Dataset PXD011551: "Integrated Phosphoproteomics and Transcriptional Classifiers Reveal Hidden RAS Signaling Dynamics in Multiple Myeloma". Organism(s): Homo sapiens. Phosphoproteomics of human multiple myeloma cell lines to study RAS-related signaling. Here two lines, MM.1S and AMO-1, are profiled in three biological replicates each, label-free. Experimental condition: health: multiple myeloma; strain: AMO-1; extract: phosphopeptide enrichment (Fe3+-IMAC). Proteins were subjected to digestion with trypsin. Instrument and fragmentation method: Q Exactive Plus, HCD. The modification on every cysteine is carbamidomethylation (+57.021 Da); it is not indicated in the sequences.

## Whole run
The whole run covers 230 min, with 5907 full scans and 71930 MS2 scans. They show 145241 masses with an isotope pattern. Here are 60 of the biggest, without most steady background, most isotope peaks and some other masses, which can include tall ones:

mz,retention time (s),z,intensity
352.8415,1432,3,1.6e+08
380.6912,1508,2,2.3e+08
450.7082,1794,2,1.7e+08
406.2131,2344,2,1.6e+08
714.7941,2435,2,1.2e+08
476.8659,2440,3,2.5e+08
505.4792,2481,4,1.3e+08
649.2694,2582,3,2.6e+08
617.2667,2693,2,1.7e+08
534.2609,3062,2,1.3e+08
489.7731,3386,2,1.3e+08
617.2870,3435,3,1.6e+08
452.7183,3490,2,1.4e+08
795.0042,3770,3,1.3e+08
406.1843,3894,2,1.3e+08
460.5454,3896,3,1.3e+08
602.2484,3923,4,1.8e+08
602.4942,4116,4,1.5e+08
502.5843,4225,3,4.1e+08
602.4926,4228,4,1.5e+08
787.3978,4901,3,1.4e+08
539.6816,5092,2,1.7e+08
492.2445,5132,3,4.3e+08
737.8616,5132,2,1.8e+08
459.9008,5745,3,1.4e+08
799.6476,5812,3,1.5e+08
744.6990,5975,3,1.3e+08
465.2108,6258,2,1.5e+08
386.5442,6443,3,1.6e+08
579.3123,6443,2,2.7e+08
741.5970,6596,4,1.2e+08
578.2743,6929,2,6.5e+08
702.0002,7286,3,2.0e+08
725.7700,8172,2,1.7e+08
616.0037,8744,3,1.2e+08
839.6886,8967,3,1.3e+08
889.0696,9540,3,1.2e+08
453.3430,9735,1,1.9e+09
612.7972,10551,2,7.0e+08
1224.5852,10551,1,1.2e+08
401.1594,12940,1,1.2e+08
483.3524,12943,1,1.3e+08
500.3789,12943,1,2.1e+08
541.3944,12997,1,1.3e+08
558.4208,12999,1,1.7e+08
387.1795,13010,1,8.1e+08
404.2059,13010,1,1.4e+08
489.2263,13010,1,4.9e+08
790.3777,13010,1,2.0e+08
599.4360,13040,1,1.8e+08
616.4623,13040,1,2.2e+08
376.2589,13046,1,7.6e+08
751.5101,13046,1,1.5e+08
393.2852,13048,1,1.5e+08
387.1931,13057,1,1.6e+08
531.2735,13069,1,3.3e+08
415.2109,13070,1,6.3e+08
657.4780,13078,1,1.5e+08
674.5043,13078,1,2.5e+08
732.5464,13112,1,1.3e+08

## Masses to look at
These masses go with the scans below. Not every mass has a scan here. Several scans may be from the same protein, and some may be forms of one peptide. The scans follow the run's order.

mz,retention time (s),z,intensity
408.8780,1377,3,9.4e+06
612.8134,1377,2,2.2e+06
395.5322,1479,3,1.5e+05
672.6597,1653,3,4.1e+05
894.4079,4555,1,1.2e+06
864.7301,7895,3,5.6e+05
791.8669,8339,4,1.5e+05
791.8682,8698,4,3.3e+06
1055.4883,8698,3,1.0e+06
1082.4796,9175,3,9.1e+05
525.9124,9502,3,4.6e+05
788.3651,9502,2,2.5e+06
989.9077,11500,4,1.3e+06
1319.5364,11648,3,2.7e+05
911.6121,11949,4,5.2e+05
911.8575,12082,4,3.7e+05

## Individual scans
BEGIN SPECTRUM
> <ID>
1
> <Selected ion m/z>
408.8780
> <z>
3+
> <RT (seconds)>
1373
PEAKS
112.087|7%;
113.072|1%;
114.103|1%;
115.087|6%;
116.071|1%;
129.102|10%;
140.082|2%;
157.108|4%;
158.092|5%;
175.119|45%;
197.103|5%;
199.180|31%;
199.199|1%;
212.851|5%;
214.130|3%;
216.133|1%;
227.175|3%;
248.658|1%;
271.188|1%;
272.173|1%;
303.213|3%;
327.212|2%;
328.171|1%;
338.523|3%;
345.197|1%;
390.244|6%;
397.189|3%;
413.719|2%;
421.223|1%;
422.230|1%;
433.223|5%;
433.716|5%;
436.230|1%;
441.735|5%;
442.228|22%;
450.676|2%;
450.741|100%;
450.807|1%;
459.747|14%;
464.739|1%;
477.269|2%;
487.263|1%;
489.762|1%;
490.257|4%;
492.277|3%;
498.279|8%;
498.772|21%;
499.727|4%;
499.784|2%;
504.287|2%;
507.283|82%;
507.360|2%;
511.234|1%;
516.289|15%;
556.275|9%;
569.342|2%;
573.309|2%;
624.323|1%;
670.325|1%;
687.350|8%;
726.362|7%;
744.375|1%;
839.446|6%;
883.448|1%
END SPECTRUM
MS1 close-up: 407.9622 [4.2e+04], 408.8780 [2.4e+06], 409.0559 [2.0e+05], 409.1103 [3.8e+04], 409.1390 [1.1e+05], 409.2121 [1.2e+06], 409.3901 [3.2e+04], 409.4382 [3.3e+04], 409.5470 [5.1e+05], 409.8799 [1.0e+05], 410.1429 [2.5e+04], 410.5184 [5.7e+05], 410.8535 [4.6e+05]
What each peak is: y1 +R 175.119; y2 +K 303.213; y3 +S 390.244; y4 +N 504.287; y8²⁺ 499.727; y9²⁺ +L 556.275; b2 +LL 227.175; y1-H2O 157.108; y1-NH3 158.092; y4-NH3 487.263; y5-H3PO4 573.309; y6-H3PO4 687.350; y7-H3PO4²⁺ 422.230; y8-H3PO4²⁺ 450.741; y9-H3PO4²⁺ 507.283; a2 199.180; int(GR) 214.130; int(SK) 216.133; int(LGR) 327.212; int(GRN) 328.171; immonium R-NH3 112.087
Best candidate: LLGRNS(ph)NSKR
Assignment confidence: almost certain, 99%
Not ruled out: none in contention
Protein: Cold shock domain-containing protein E1 (CSDE1, O75534)

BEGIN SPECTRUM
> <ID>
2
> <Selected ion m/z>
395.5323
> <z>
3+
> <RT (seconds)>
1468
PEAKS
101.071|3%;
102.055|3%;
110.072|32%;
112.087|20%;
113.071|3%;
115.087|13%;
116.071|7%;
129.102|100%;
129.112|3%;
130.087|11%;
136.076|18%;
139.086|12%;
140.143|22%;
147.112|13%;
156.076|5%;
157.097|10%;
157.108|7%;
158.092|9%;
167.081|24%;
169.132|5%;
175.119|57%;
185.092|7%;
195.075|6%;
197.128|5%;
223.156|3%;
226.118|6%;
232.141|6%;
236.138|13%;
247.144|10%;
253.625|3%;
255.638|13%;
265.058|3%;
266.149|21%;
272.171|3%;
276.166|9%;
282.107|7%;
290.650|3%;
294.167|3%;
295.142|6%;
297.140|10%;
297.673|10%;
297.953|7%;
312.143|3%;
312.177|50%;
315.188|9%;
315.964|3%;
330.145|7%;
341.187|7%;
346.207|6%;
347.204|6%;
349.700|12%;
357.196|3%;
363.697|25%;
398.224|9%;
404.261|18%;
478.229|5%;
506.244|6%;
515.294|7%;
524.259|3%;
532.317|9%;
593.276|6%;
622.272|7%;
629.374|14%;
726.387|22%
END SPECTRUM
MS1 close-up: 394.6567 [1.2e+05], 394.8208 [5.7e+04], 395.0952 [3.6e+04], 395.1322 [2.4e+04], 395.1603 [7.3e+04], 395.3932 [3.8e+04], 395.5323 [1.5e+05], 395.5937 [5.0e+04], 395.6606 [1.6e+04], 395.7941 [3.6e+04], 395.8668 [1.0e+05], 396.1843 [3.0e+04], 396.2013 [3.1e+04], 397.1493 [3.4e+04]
What each peak is: y1 +R 175.119; y2 +T 276.166; y3 +K 404.261; y4 +Q 532.317; y5 +P 629.374; y5²⁺ 315.188; y1-H2O 157.108; y1-NH3 158.092; y4-NH3 515.294; y6-H3PO4²⁺ 349.700; y7-H3PO4²⁺ 398.224; immonium Q 101.071; immonium R-NH3 112.087; immonium R 129.112; immonium Y 136.076
Best candidate: KYPS(ph)PQKTR
Assignment confidence: almost certain, 98%
Not ruled out: none in contention
Protein: RNA-binding protein 27 (RBM27, Q9P2N5)

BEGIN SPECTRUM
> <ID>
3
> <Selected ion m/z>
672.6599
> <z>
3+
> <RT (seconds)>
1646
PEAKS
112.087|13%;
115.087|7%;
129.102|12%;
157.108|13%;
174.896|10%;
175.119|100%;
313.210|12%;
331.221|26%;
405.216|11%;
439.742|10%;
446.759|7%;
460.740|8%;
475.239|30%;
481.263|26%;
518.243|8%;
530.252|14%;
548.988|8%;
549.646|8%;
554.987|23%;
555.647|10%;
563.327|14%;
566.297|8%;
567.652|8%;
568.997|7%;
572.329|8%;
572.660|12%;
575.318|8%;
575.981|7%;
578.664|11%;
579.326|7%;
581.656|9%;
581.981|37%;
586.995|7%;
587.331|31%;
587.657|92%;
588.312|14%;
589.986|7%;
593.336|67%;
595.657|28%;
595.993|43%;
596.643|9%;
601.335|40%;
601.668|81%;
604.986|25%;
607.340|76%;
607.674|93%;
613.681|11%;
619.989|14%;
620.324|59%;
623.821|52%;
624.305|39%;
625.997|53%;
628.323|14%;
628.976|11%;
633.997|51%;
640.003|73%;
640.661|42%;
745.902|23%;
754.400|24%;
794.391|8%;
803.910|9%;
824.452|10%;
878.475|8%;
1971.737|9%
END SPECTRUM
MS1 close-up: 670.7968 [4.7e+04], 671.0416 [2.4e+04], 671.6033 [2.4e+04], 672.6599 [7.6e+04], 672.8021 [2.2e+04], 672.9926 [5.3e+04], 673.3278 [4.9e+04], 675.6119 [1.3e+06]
What each peak is: no ion series assigned
Best candidate: unidentified

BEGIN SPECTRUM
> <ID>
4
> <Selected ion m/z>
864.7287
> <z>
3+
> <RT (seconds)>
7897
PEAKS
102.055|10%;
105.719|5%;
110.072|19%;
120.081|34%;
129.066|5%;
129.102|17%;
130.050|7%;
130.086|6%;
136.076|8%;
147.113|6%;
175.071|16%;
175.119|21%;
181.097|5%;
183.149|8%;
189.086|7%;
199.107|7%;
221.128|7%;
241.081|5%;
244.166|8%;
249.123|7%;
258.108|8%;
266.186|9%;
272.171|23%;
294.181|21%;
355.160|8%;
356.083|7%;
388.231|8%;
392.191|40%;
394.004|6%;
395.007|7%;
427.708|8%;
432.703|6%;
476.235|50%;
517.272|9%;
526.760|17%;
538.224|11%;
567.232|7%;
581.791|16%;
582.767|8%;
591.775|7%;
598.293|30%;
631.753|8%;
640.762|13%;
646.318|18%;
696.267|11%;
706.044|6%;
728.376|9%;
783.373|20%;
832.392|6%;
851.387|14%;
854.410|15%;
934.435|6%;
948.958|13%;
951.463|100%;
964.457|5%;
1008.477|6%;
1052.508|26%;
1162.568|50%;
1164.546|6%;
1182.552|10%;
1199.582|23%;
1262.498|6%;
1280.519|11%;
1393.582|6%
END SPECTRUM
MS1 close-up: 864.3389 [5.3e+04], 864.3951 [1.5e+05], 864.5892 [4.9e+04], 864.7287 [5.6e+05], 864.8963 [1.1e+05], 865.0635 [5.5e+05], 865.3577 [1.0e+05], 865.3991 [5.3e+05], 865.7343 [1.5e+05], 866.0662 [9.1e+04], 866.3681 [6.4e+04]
What each peak is: y1 +R 175.119; y3 +NV 388.231; y4 +E 517.272; y5 +E 646.318; y6 +H 783.373; y6²⁺ 392.191; y7 +A 854.410; y7²⁺ 427.708; y8 +P 951.463; y8²⁺ 476.235; y9 +T 1052.508; y9²⁺ 526.760; y10 +F 1199.582; y17²⁺ 948.958; b2 +TS 189.086; b3 +S(ph) 356.083; b6 +PRS 696.267; b12 1280.519; b12²⁺ 640.762; y8-NH3 934.435; b3-H3PO4 258.108; b4-H3PO4 355.160; b6-H3PO4 598.293; b11-H2O²⁺ 567.232; b12-H2O 1262.498; b12-H3PO4²⁺ 591.775; b12-H2O²⁺ 631.753; int(SS) 175.071; int(TP-H2O) 181.097; int(TP) 199.107; int(FT-CO) 221.128; int(FT) 249.123; immonium E 102.055; immonium H 110.072; immonium F 120.081
Best candidate: TSS(ph)PRSPPSSSEIFTPAHEENVR
Assignment confidence: more likely than not, 70%
Not ruled out: TS(ph)SPRSPPSSSEIFTPAHEENVR, less likely, 15%; TSSPRS(ph)PPSSSEIFTPAHEENVR, less likely, 15%
Localization is not certain.
Protein: Mapk-regulated corepressor-interacting protein 1 (MCRIP1, C9JLW8)

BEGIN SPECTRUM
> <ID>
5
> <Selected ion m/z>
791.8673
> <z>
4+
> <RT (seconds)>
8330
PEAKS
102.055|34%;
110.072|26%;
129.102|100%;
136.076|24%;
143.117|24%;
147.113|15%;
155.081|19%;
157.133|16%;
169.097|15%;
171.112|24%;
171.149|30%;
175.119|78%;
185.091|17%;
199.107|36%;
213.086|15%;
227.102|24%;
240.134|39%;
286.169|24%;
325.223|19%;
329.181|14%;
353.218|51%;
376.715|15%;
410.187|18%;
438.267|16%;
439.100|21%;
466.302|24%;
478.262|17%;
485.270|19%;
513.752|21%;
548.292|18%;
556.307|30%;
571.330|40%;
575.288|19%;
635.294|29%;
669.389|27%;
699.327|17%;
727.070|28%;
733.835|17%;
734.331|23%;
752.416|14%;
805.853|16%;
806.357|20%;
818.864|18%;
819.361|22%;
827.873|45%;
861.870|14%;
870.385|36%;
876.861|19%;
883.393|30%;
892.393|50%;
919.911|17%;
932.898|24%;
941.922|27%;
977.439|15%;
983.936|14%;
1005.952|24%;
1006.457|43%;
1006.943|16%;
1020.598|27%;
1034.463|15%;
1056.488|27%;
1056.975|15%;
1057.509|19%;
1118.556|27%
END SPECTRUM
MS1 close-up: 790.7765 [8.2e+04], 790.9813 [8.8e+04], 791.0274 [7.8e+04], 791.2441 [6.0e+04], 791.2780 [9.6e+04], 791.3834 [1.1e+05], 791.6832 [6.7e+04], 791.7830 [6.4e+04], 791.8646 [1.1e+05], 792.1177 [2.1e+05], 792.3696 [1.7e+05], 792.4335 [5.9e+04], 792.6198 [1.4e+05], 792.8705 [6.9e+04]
What each peak is: y1 +R 175.119; y8 870.385; y9²⁺ +R 513.752; y12²⁺ +AGD 635.294; y13²⁺ +Q 699.327; y16²⁺ +STS(ph) 876.861; b3 +KAE 329.181; b5 +GV 485.270; b6 +A 556.307; b7 +L 669.389; b10²⁺ +TNA 478.262; y14-H3PO4²⁺ 733.835; y16-H3PO4²⁺ 827.873; y17-H3PO4²⁺ 892.393; y18-H3PO4²⁺ 941.922; y19-H3PO4²⁺ 977.439; y20-H3PO4²⁺ 1005.952; y21-H3PO4²⁺ 1056.488; b4-NH3²⁺ 185.091; b8-H2O 752.416; b8-H2O²⁺ 376.715; b12-H2O²⁺ 548.292; immonium E 102.055; immonium Y 136.076; y14-H3PO4²⁺ 13C 734.331; y20-H3PO4²⁺ 13C 1006.457
Best candidate: KAEGVALTNATGAVESTS(ph)QAGDRGSVSSYDR
Assignment confidence: highly likely, 85%
Not ruled out: KAEGVALTNATGAVES(ph)TSQAGDRGSVSSYDR, less likely, 5%; KAEGVALTNATGAVEST(ph)SQAGDRGSVSSYDR, less likely, 5%
Localization is not certain.
Protein: Protein kinase C and casein kinase substrate in neurons protein 1 (PACSIN1, Q9BY11)

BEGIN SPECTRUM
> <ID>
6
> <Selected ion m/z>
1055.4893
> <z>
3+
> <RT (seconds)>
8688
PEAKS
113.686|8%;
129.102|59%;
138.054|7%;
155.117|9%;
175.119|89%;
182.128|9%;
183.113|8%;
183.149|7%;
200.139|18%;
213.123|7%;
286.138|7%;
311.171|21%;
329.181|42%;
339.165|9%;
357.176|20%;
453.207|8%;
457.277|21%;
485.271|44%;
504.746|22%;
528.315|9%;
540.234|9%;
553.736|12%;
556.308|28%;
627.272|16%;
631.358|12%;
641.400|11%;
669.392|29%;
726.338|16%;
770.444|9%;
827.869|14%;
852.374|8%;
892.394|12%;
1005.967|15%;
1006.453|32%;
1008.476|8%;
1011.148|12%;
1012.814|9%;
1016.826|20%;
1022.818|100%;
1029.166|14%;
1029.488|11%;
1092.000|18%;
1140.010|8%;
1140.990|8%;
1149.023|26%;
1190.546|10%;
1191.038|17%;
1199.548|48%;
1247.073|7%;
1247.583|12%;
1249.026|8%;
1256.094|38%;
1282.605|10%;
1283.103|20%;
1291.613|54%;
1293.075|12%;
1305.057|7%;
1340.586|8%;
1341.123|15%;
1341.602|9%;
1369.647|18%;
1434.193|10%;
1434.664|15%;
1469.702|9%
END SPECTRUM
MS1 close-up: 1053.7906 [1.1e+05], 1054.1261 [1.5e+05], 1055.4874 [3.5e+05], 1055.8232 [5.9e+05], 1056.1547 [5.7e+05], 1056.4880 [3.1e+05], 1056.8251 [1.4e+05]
The same neutral mass as scan 5, at another charge, but 6 min later. A modification may sit on another residue here, which would move the fragments between the two sites. Shared peaks include scan 5's b3, b5, b6, b7 and y1.
What each peak is: y1 +R 175.119; y3 +YD 453.207; y4 +S 540.234; y5 +S 627.272; y6 +V 726.338; y9²⁺ +RGS(ph) 553.736; y22²⁺ 1140.990; y25²⁺ +LTN 1305.057; y26²⁺ +A 1340.586; b2 +KA 200.139; b3 +E 329.181; b5 +GV 485.271; b6 +A 556.308; b7 +L 669.392; b8 +T 770.444; y8-H3PO4 852.374; y9-H3PO4 1008.476; y9-H3PO4²⁺ 504.746; y16-H3PO4²⁺ 827.869; y17-H3PO4²⁺ 892.394; y20-H3PO4²⁺ 1005.967; y22-H3PO4²⁺ 1092.000; y23-H3PO4²⁺ 1149.023; y24-H3PO4²⁺ 1199.548; y25-H3PO4²⁺ 1256.094; y26-H3PO4²⁺ 1291.613; y27-H3PO4²⁺ 1341.123; y28-H3PO4²⁺ 1369.647; y30-H3PO4²⁺ 1469.702; b2-H2O 182.128; b2-NH3 183.113; b3-H2O 311.171; a5 457.277; a6 528.315; a7 641.400; parent-H3PO4³⁺ 1022.818; int(EGV) 286.138; int(AEGV) 357.176
Best candidate: KAEGVALTNATGAVESTSQAGDRGS(ph)VSSYDR
Assignment confidence: almost certain, 98%
Not ruled out: none in contention
Protein: Protein kinase C and casein kinase substrate in neurons protein 1 (PACSIN1, Q9BY11)

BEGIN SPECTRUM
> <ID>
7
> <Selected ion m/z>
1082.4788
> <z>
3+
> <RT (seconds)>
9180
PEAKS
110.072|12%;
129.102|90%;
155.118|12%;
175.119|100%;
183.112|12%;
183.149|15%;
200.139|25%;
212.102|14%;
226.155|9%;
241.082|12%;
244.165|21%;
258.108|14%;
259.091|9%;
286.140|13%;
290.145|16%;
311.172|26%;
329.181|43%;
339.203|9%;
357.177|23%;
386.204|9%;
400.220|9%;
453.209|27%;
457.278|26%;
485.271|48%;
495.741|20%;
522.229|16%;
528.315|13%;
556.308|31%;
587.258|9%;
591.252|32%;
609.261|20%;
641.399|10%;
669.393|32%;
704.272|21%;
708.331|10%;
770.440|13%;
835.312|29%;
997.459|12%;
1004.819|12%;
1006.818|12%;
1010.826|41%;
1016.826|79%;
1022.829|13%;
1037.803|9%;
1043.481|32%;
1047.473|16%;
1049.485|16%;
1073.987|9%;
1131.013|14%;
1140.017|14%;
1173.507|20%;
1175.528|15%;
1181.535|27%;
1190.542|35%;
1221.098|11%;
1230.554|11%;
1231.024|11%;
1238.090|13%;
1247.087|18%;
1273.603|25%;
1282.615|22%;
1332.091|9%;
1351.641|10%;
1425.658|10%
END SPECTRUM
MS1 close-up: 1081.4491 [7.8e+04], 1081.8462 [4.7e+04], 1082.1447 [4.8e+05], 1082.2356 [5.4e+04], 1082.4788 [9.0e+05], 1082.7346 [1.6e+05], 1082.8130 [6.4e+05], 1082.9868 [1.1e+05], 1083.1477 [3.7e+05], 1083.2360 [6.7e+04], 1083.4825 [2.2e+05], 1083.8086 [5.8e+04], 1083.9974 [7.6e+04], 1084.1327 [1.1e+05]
What each peak is: y1 +R 175.119; y2 +D 290.145; y3 +Y 453.209; b2 +KA 200.139; b3 +E 329.181; b4 +G 386.204; b5 +V 485.271; b6 +A 556.308; b7 +L 669.393; b8 +T 770.440; y4-H3PO4 522.229; y5-H3PO4 609.261; y6-H3PO4 708.331; b2-NH3 183.112; b3-H2O 311.172; a5 457.278; a6 528.315; a7 641.399; parent-H3PO4³⁺ 1049.485; int(AEG) 258.108; int(EGV) 286.140; int(AEGV) 357.177; int(ALTN) 400.220
Best candidate: KAEGVALTNATGAVESTSQAGDRGS(ph)VSS(ph)YDR via the M+1 peak
Assignment confidence: less likely, 25%
Not ruled out: KAEGVALTNATGAVESTS(ph)QAGDRGSVSS(ph)YDR via the M+1 peak, less likely, 20%; KAEGVALTNATGAVES(ph)TSQAGDRGSVSS(ph)YDR via the M+1 peak, less likely, 15%; KAEGVALTNAT(ph)GAVESTSQAGDRGSVSS(ph)YDR via the M+1 peak, less likely, 10%
Localization is not certain.
Protein: Protein kinase C and casein kinase substrate in neurons protein 1 (PACSIN1, Q9BY11), if the peptide is right

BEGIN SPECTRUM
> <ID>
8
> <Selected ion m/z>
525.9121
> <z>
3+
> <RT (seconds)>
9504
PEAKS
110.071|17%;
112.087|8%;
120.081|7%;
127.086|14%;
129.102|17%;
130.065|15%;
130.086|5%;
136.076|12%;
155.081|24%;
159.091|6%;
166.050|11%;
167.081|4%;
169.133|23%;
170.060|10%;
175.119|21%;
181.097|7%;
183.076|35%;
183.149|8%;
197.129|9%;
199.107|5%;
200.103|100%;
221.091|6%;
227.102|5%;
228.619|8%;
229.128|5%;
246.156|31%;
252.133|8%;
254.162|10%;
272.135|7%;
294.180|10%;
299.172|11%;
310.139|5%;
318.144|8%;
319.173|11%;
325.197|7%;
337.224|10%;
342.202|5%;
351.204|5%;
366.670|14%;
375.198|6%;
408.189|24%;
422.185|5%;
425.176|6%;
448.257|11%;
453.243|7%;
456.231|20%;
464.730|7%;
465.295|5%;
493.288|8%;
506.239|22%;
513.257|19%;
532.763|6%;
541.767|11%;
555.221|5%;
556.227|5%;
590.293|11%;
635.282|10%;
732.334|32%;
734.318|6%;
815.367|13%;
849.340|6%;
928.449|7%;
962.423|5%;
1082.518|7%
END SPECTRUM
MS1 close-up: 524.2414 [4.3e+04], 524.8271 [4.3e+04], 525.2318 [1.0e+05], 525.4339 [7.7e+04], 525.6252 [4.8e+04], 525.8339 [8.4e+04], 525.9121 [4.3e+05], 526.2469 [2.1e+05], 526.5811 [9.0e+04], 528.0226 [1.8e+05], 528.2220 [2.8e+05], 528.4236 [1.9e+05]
What each peak is: y1 +R 175.119; y2 +A 246.156; y3 +E 375.198; y4 +M 506.239; y5 +E 635.282; y5²⁺ 318.144; y6 +P 732.334; y6²⁺ 366.670; b2 +AQ 200.103; b3 +V 299.172; b5 +PG 453.243; y2-NH3 229.128; y7-H3PO4 815.367; y7-H3PO4²⁺ 408.189; y8-H3PO4 928.449; y8-H3PO4²⁺ 464.730; y9-H3PO4²⁺ 513.257; y10-H3PO4²⁺ 541.767; y11-H3PO4²⁺ 590.293; b2-NH3 183.076; int(PG-CO) 127.086; int(PG) 155.081; int(VP-CO) 169.133; int(VP) 197.129; int(PE-CO) 199.107; int(PE) 227.102; int(PGP) 252.133; int(VPGP) 351.204; immonium R-NH3 112.087
Best candidate: AQVPGPLT(ph)PEMEAR
Assignment confidence: almost certain, 99%
Not ruled out: none in contention
Protein: tRNA endonuclease ANKZF1 (ANKZF1, Q9H8Y5)

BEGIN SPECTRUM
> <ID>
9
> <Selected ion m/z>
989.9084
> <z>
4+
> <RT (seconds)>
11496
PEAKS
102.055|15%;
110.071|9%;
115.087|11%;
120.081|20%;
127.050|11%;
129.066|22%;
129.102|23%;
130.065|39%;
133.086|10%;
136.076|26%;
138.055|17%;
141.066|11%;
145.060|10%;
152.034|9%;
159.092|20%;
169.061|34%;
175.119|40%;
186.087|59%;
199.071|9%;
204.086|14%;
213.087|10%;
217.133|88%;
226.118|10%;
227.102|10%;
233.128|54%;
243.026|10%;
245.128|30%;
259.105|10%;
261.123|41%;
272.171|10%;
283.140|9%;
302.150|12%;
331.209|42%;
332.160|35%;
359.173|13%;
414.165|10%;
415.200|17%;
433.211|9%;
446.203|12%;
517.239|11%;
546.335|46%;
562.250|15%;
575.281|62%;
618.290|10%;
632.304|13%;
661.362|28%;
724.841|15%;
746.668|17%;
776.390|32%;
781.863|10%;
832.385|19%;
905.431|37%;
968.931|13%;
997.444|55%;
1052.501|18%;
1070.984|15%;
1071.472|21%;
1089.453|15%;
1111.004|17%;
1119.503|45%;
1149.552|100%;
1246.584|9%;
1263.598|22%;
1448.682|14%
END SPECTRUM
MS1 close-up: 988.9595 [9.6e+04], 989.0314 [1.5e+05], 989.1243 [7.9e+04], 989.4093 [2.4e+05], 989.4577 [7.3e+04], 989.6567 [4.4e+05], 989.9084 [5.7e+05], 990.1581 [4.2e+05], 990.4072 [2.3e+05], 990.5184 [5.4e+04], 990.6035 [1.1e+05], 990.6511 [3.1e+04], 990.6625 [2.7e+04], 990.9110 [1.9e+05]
What each peak is: y1 +R 175.119; y3 +GV 331.209; y5 +SK 546.335; y6 +D 661.362; y7 +D 776.390; y8 +E 905.431; y9 +F 1052.501; y10 +P 1149.552; y10²⁺ 575.281; y11 +N 1263.598; y11²⁺ 632.304; y14 +GGA 1448.682; y14²⁺ 724.841; y15²⁺ +N 781.863; y16²⁺ +T 832.385; y19²⁺ +GSE 968.931; y20²⁺ +G 997.444; y21²⁺ +F 1070.984; y22²⁺ +P 1119.503; y22³⁺ 746.668; b2 +GQ 186.087; b3 +P 283.140; b4 +Y 446.203; b5 +A 517.239; b6 +T 618.290; b2-NH3 169.061; int(SG-H2O) 127.050; int(GA) 129.066; int(SG) 145.060; int(PF-CO) 217.133; int(QP) 226.118; int(PY-CO) 233.128; int(PF) 245.128; int(SGN) 259.105; int(PY) 261.123; int(PFG) 302.150; int(PYA) 332.160; int(NPF) 359.173; int(PYAT) 433.211; int(PYATE) 562.250; immonium E 102.055; immonium F 120.081; immonium Y 136.076; immonium W 159.092
Best candidate: GQPYATEWS(ph)DDESGNPFGGSETNGGANPFEDDSKGVR via the M+2 peak
Assignment confidence: about even, 55%
Not ruled out: GQPYATEWSDDES(ph)GNPFGGSETNGGANPFEDDSKGVR via the M+2 peak, about even, 40%
Localization is not certain.
Protein: Protein kinase C and casein kinase substrate in neurons protein 1 (PACSIN1, Q9BY11)

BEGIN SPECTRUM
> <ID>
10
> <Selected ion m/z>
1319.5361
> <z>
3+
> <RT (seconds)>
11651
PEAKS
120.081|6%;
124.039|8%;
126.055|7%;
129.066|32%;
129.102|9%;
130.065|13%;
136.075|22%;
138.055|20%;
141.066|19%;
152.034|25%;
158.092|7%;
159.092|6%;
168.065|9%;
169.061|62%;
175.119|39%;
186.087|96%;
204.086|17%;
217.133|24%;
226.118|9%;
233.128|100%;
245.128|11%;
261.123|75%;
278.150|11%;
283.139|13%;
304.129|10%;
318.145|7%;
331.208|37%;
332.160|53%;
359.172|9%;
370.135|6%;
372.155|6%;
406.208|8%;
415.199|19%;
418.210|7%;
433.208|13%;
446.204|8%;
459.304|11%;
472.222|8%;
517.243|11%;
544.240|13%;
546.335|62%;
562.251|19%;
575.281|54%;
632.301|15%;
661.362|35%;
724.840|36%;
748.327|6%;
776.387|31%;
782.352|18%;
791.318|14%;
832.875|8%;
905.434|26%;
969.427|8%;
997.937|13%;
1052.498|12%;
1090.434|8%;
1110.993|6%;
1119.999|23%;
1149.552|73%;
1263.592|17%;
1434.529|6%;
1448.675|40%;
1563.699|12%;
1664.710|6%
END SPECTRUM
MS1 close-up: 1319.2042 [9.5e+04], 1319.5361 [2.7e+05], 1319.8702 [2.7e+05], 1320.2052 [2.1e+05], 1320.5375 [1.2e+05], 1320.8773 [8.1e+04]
What each peak is: y1 +R 175.119; y3 +GV 331.208; y4 +K 459.304; y5 +S 546.335; y6 +D 661.362; y7 +D 776.387; y8 +E 905.434; y9 +F 1052.498; y10 +P 1149.552; y10²⁺ 575.281; y11 +N 1263.592; y11²⁺ 632.301; y14 +GGA 1448.675; y14²⁺ 724.840; y15 +N(deam) 1563.699; y15²⁺ 782.352; y16²⁺ +T 832.875; y19²⁺ +GSE 969.427; y20²⁺ +G 997.937; y22²⁺ +PF 1119.999; b2 +GQ 186.087; b3 +P 283.139; b4 +Y 446.204; b5 +A 517.243; y22-H2O²⁺ 1110.993; b2-NH3 169.061; a2 158.092; a4 418.210; int(GA) 129.066; int(PF-CO) 217.133; int(QP) 226.118; int(PY-CO) 233.128; int(PF) 245.128; int(PY) 261.123; int(PYA) 332.160; int(NPF) 359.172; int(PYAT) 433.208; int(PYATE) 562.251; int(PYATEW) 748.327; immonium F 120.081; immonium Y 136.075; immonium W 159.092
Best candidate: GQPYATEWS(ph)DDESGNPFGGSETN(deam)GGANPFEDDSKGVR via the M+1 peak
Assignment confidence: highly likely, 90%
Not ruled out: none in contention
Protein: Protein kinase C and casein kinase substrate in neurons protein 1 (PACSIN1, Q9BY11)

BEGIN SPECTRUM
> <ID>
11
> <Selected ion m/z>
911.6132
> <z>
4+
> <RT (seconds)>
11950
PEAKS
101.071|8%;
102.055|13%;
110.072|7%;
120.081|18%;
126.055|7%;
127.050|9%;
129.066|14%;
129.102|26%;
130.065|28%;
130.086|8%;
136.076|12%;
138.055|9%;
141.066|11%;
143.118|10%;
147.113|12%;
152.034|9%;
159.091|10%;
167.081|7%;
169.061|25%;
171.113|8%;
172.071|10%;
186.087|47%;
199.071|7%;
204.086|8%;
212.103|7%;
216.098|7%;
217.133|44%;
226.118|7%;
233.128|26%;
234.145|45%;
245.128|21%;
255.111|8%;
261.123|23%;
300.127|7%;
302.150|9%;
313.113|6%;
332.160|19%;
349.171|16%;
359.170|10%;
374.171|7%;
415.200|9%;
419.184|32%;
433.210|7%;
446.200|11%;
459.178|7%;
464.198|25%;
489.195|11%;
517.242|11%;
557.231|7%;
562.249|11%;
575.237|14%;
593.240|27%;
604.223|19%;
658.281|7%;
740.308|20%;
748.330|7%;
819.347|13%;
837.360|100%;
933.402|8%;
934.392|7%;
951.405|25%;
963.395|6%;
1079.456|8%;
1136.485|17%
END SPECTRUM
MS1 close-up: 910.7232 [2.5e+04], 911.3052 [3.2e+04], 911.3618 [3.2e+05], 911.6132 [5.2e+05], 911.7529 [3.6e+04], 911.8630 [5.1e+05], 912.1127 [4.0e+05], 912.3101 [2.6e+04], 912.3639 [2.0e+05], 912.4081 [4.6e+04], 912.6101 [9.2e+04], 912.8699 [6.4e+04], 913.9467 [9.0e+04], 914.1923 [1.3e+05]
What each peak is: y1 +K 147.113; y2 +S 234.145; y3 +D 349.171; y4 +D 464.198; y5 +E 593.240; y6 +F 740.308; y7 +P 837.360; y7²⁺ 419.184; y8 +N 951.405; y10 +GA 1079.456; y11 +G 1136.485; b2 +GQ 186.087; b4 +PY 446.200; b5 +A 517.242; b8 +TEW 933.402; y1-H2O 129.102; y1-NH3 130.086; y5-H2O 575.237; y7-H2O 819.347; b2-NH3 169.061; int(GA) 129.066; int(GN) 172.071; int(NP) 212.103; int(TN) 216.098; int(PF-CO) 217.133; int(QP) 226.118; int(PY-CO) 233.128; int(PF) 245.128; int(PY) 261.123; int(NGGA) 300.127; int(PFG) 302.150; int(PYA) 332.160; int(NPF) 359.170; int(PFE) 374.171; int(PYAT) 433.210; int(PFED) 489.195; int(PYATE) 562.249; int(PFEDD) 604.223; int(PYATEW) 748.330; immonium Q 101.071; immonium E 102.055; immonium F 120.081; immonium Y 136.076; immonium W 159.091
Best candidate: GQPYATEWS(ph)DDESGNPFGGSETNGGANPFEDDSK via the M+1 peak
Assignment confidence: less likely, 35%
Not ruled out: GQPYATEWSDDES(ph)GNPFGGSETNGGANPFEDDSK via the M+1 peak, less likely, 30%; GQPYAT(ph)EWSDDESGNPFGGSETNGGANPFEDDSK via the M+1 peak, less likely, 10%; GQPYATEWSDDESGNPFGGS(ph)ETNGGANPFEDDSK via the M+1 peak, less likely, 5%
Localization is not certain.
Protein: Protein kinase C and casein kinase substrate in neurons protein 1 (PACSIN1, Q9BY11), if the peptide is right

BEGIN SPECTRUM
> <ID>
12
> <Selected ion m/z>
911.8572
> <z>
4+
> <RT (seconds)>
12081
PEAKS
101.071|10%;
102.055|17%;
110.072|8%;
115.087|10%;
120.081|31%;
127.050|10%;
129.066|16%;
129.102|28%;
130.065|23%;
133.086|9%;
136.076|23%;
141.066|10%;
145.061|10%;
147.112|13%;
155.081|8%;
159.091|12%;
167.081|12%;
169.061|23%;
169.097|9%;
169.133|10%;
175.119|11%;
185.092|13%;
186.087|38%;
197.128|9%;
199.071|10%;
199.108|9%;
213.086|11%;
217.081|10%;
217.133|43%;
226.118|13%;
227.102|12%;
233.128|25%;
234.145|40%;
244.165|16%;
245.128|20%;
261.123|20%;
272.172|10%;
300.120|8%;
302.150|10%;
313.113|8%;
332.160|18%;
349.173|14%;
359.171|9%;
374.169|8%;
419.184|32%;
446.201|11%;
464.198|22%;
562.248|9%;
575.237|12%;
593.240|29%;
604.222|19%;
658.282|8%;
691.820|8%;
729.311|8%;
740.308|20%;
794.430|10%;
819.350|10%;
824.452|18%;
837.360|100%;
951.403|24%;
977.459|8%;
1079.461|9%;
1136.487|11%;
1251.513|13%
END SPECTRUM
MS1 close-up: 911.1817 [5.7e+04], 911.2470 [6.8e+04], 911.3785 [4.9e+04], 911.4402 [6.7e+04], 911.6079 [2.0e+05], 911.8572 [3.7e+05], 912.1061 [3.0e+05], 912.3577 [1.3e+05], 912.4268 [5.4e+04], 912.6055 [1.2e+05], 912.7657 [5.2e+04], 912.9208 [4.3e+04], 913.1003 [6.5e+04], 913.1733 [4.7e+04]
What each peak is: y1 +K 147.112; y2 +S 234.145; y3 +D 349.173; y4 +D 464.198; y5 +E 593.240; y6 +F 740.308; y7 +P 837.360; y7²⁺ 419.184; y8 +N 951.403; y10 +GA 1079.461; y11 +G 1136.487; y12 +N(deam) 1251.513; b2 +GQ 186.087; b4 +PY 446.201; y1-H2O 129.102; y7-H2O 819.350; b2-NH3 169.061; int(SG-H2O) 127.050; int(GA) 129.066; int(SG) 145.061; int(ES-H2O) 199.071; int(ES) 217.081; int(PF-CO) 217.133; int(QP) 226.118; int(PY-CO) 233.128; int(PF) 245.128; int(PY) 261.123; int(PFG) 302.150; int(PYA) 332.160; int(NPF) 359.171; int(PFE) 374.169; int(PYATE) 562.248; int(PFEDD) 604.222; immonium Q 101.071; immonium E 102.055; immonium F 120.081; immonium Y 136.076; immonium W 159.091
Best candidate: GQPYATEWS(ph)DDESGNPFGGSETN(deam)GGANPFEDDSK via the M+1 peak
Assignment confidence: more likely than not, 80%
Not ruled out: none in contention
Protein: Protein kinase C and casein kinase substrate in neurons protein 1 (PACSIN1, Q9BY11), if the peptide is right

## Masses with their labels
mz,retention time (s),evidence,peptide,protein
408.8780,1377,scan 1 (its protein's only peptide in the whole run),LLGRNS(ph)NSKR,CSDE1 (rests on one peptide)
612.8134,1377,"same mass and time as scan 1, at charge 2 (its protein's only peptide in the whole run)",LLGRNS(ph)NSKR,CSDE1 (rests on one peptide)
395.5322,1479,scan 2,KYPS(ph)PQKTR,RBM27
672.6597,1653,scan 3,unlabelled,-
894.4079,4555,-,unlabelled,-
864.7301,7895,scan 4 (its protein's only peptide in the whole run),TSS(ph)PRSPPSSSEIFTPAHEENVR (site uncertain),MCRIP1 (rests on one peptide)
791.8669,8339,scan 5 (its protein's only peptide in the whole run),KAEGVALTNATGAVESTS(ph)QAGDRGSVSSYDR (site uncertain),PACSIN1 (rests on one peptide)
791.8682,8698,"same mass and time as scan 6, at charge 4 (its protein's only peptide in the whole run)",KAEGVALTNATGAVESTSQAGDRGS(ph)VSSYDR,PACSIN1 (rests on one peptide)
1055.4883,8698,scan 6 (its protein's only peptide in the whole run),KAEGVALTNATGAVESTSQAGDRGS(ph)VSSYDR,PACSIN1 (rests on one peptide)
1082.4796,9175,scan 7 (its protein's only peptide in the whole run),KAEGVALTNATGAVESTSQAGDRGS(ph)VSS(ph)YDR via the M+1 peak (only a guess),"PACSIN1, if the peptide is right (rests on one peptide)"
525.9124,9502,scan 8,AQVPGPLT(ph)PEMEAR,ANKZF1
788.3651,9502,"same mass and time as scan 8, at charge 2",AQVPGPLT(ph)PEMEAR,ANKZF1
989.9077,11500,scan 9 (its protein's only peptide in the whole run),GQPYATEWS(ph)DDESGNPFGGSETNGGANPFEDDSKGVR via the M+2 peak (site uncertain),PACSIN1 (rests on one peptide)
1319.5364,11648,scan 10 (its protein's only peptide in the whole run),GQPYATEWS(ph)DDESGNPFGGSETN(deam)GGANPFEDDSKGVR via the M+1 peak,PACSIN1 (rests on one peptide)
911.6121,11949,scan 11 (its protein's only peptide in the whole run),GQPYATEWS(ph)DDESGNPFGGSETNGGANPFEDDSK via the M+1 peak (only a guess),"PACSIN1, if the peptide is right (rests on one peptide)"
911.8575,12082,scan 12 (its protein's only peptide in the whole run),GQPYATEWS(ph)DDESGNPFGGSETN(deam)GGANPFEDDSK via the M+1 peak (uncertain),"PACSIN1, if the peptide is right (rests on one peptide)"

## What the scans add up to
- Scans 5, 6, 9 and 10: 2 peptides of Protein kinase C and casein kinase substrate in neurons protein 1 (PACSIN1, Q9BY11). These scans cover residues 322-389 of its 444 residues. Scans 7, 11 and 12 may belong here too.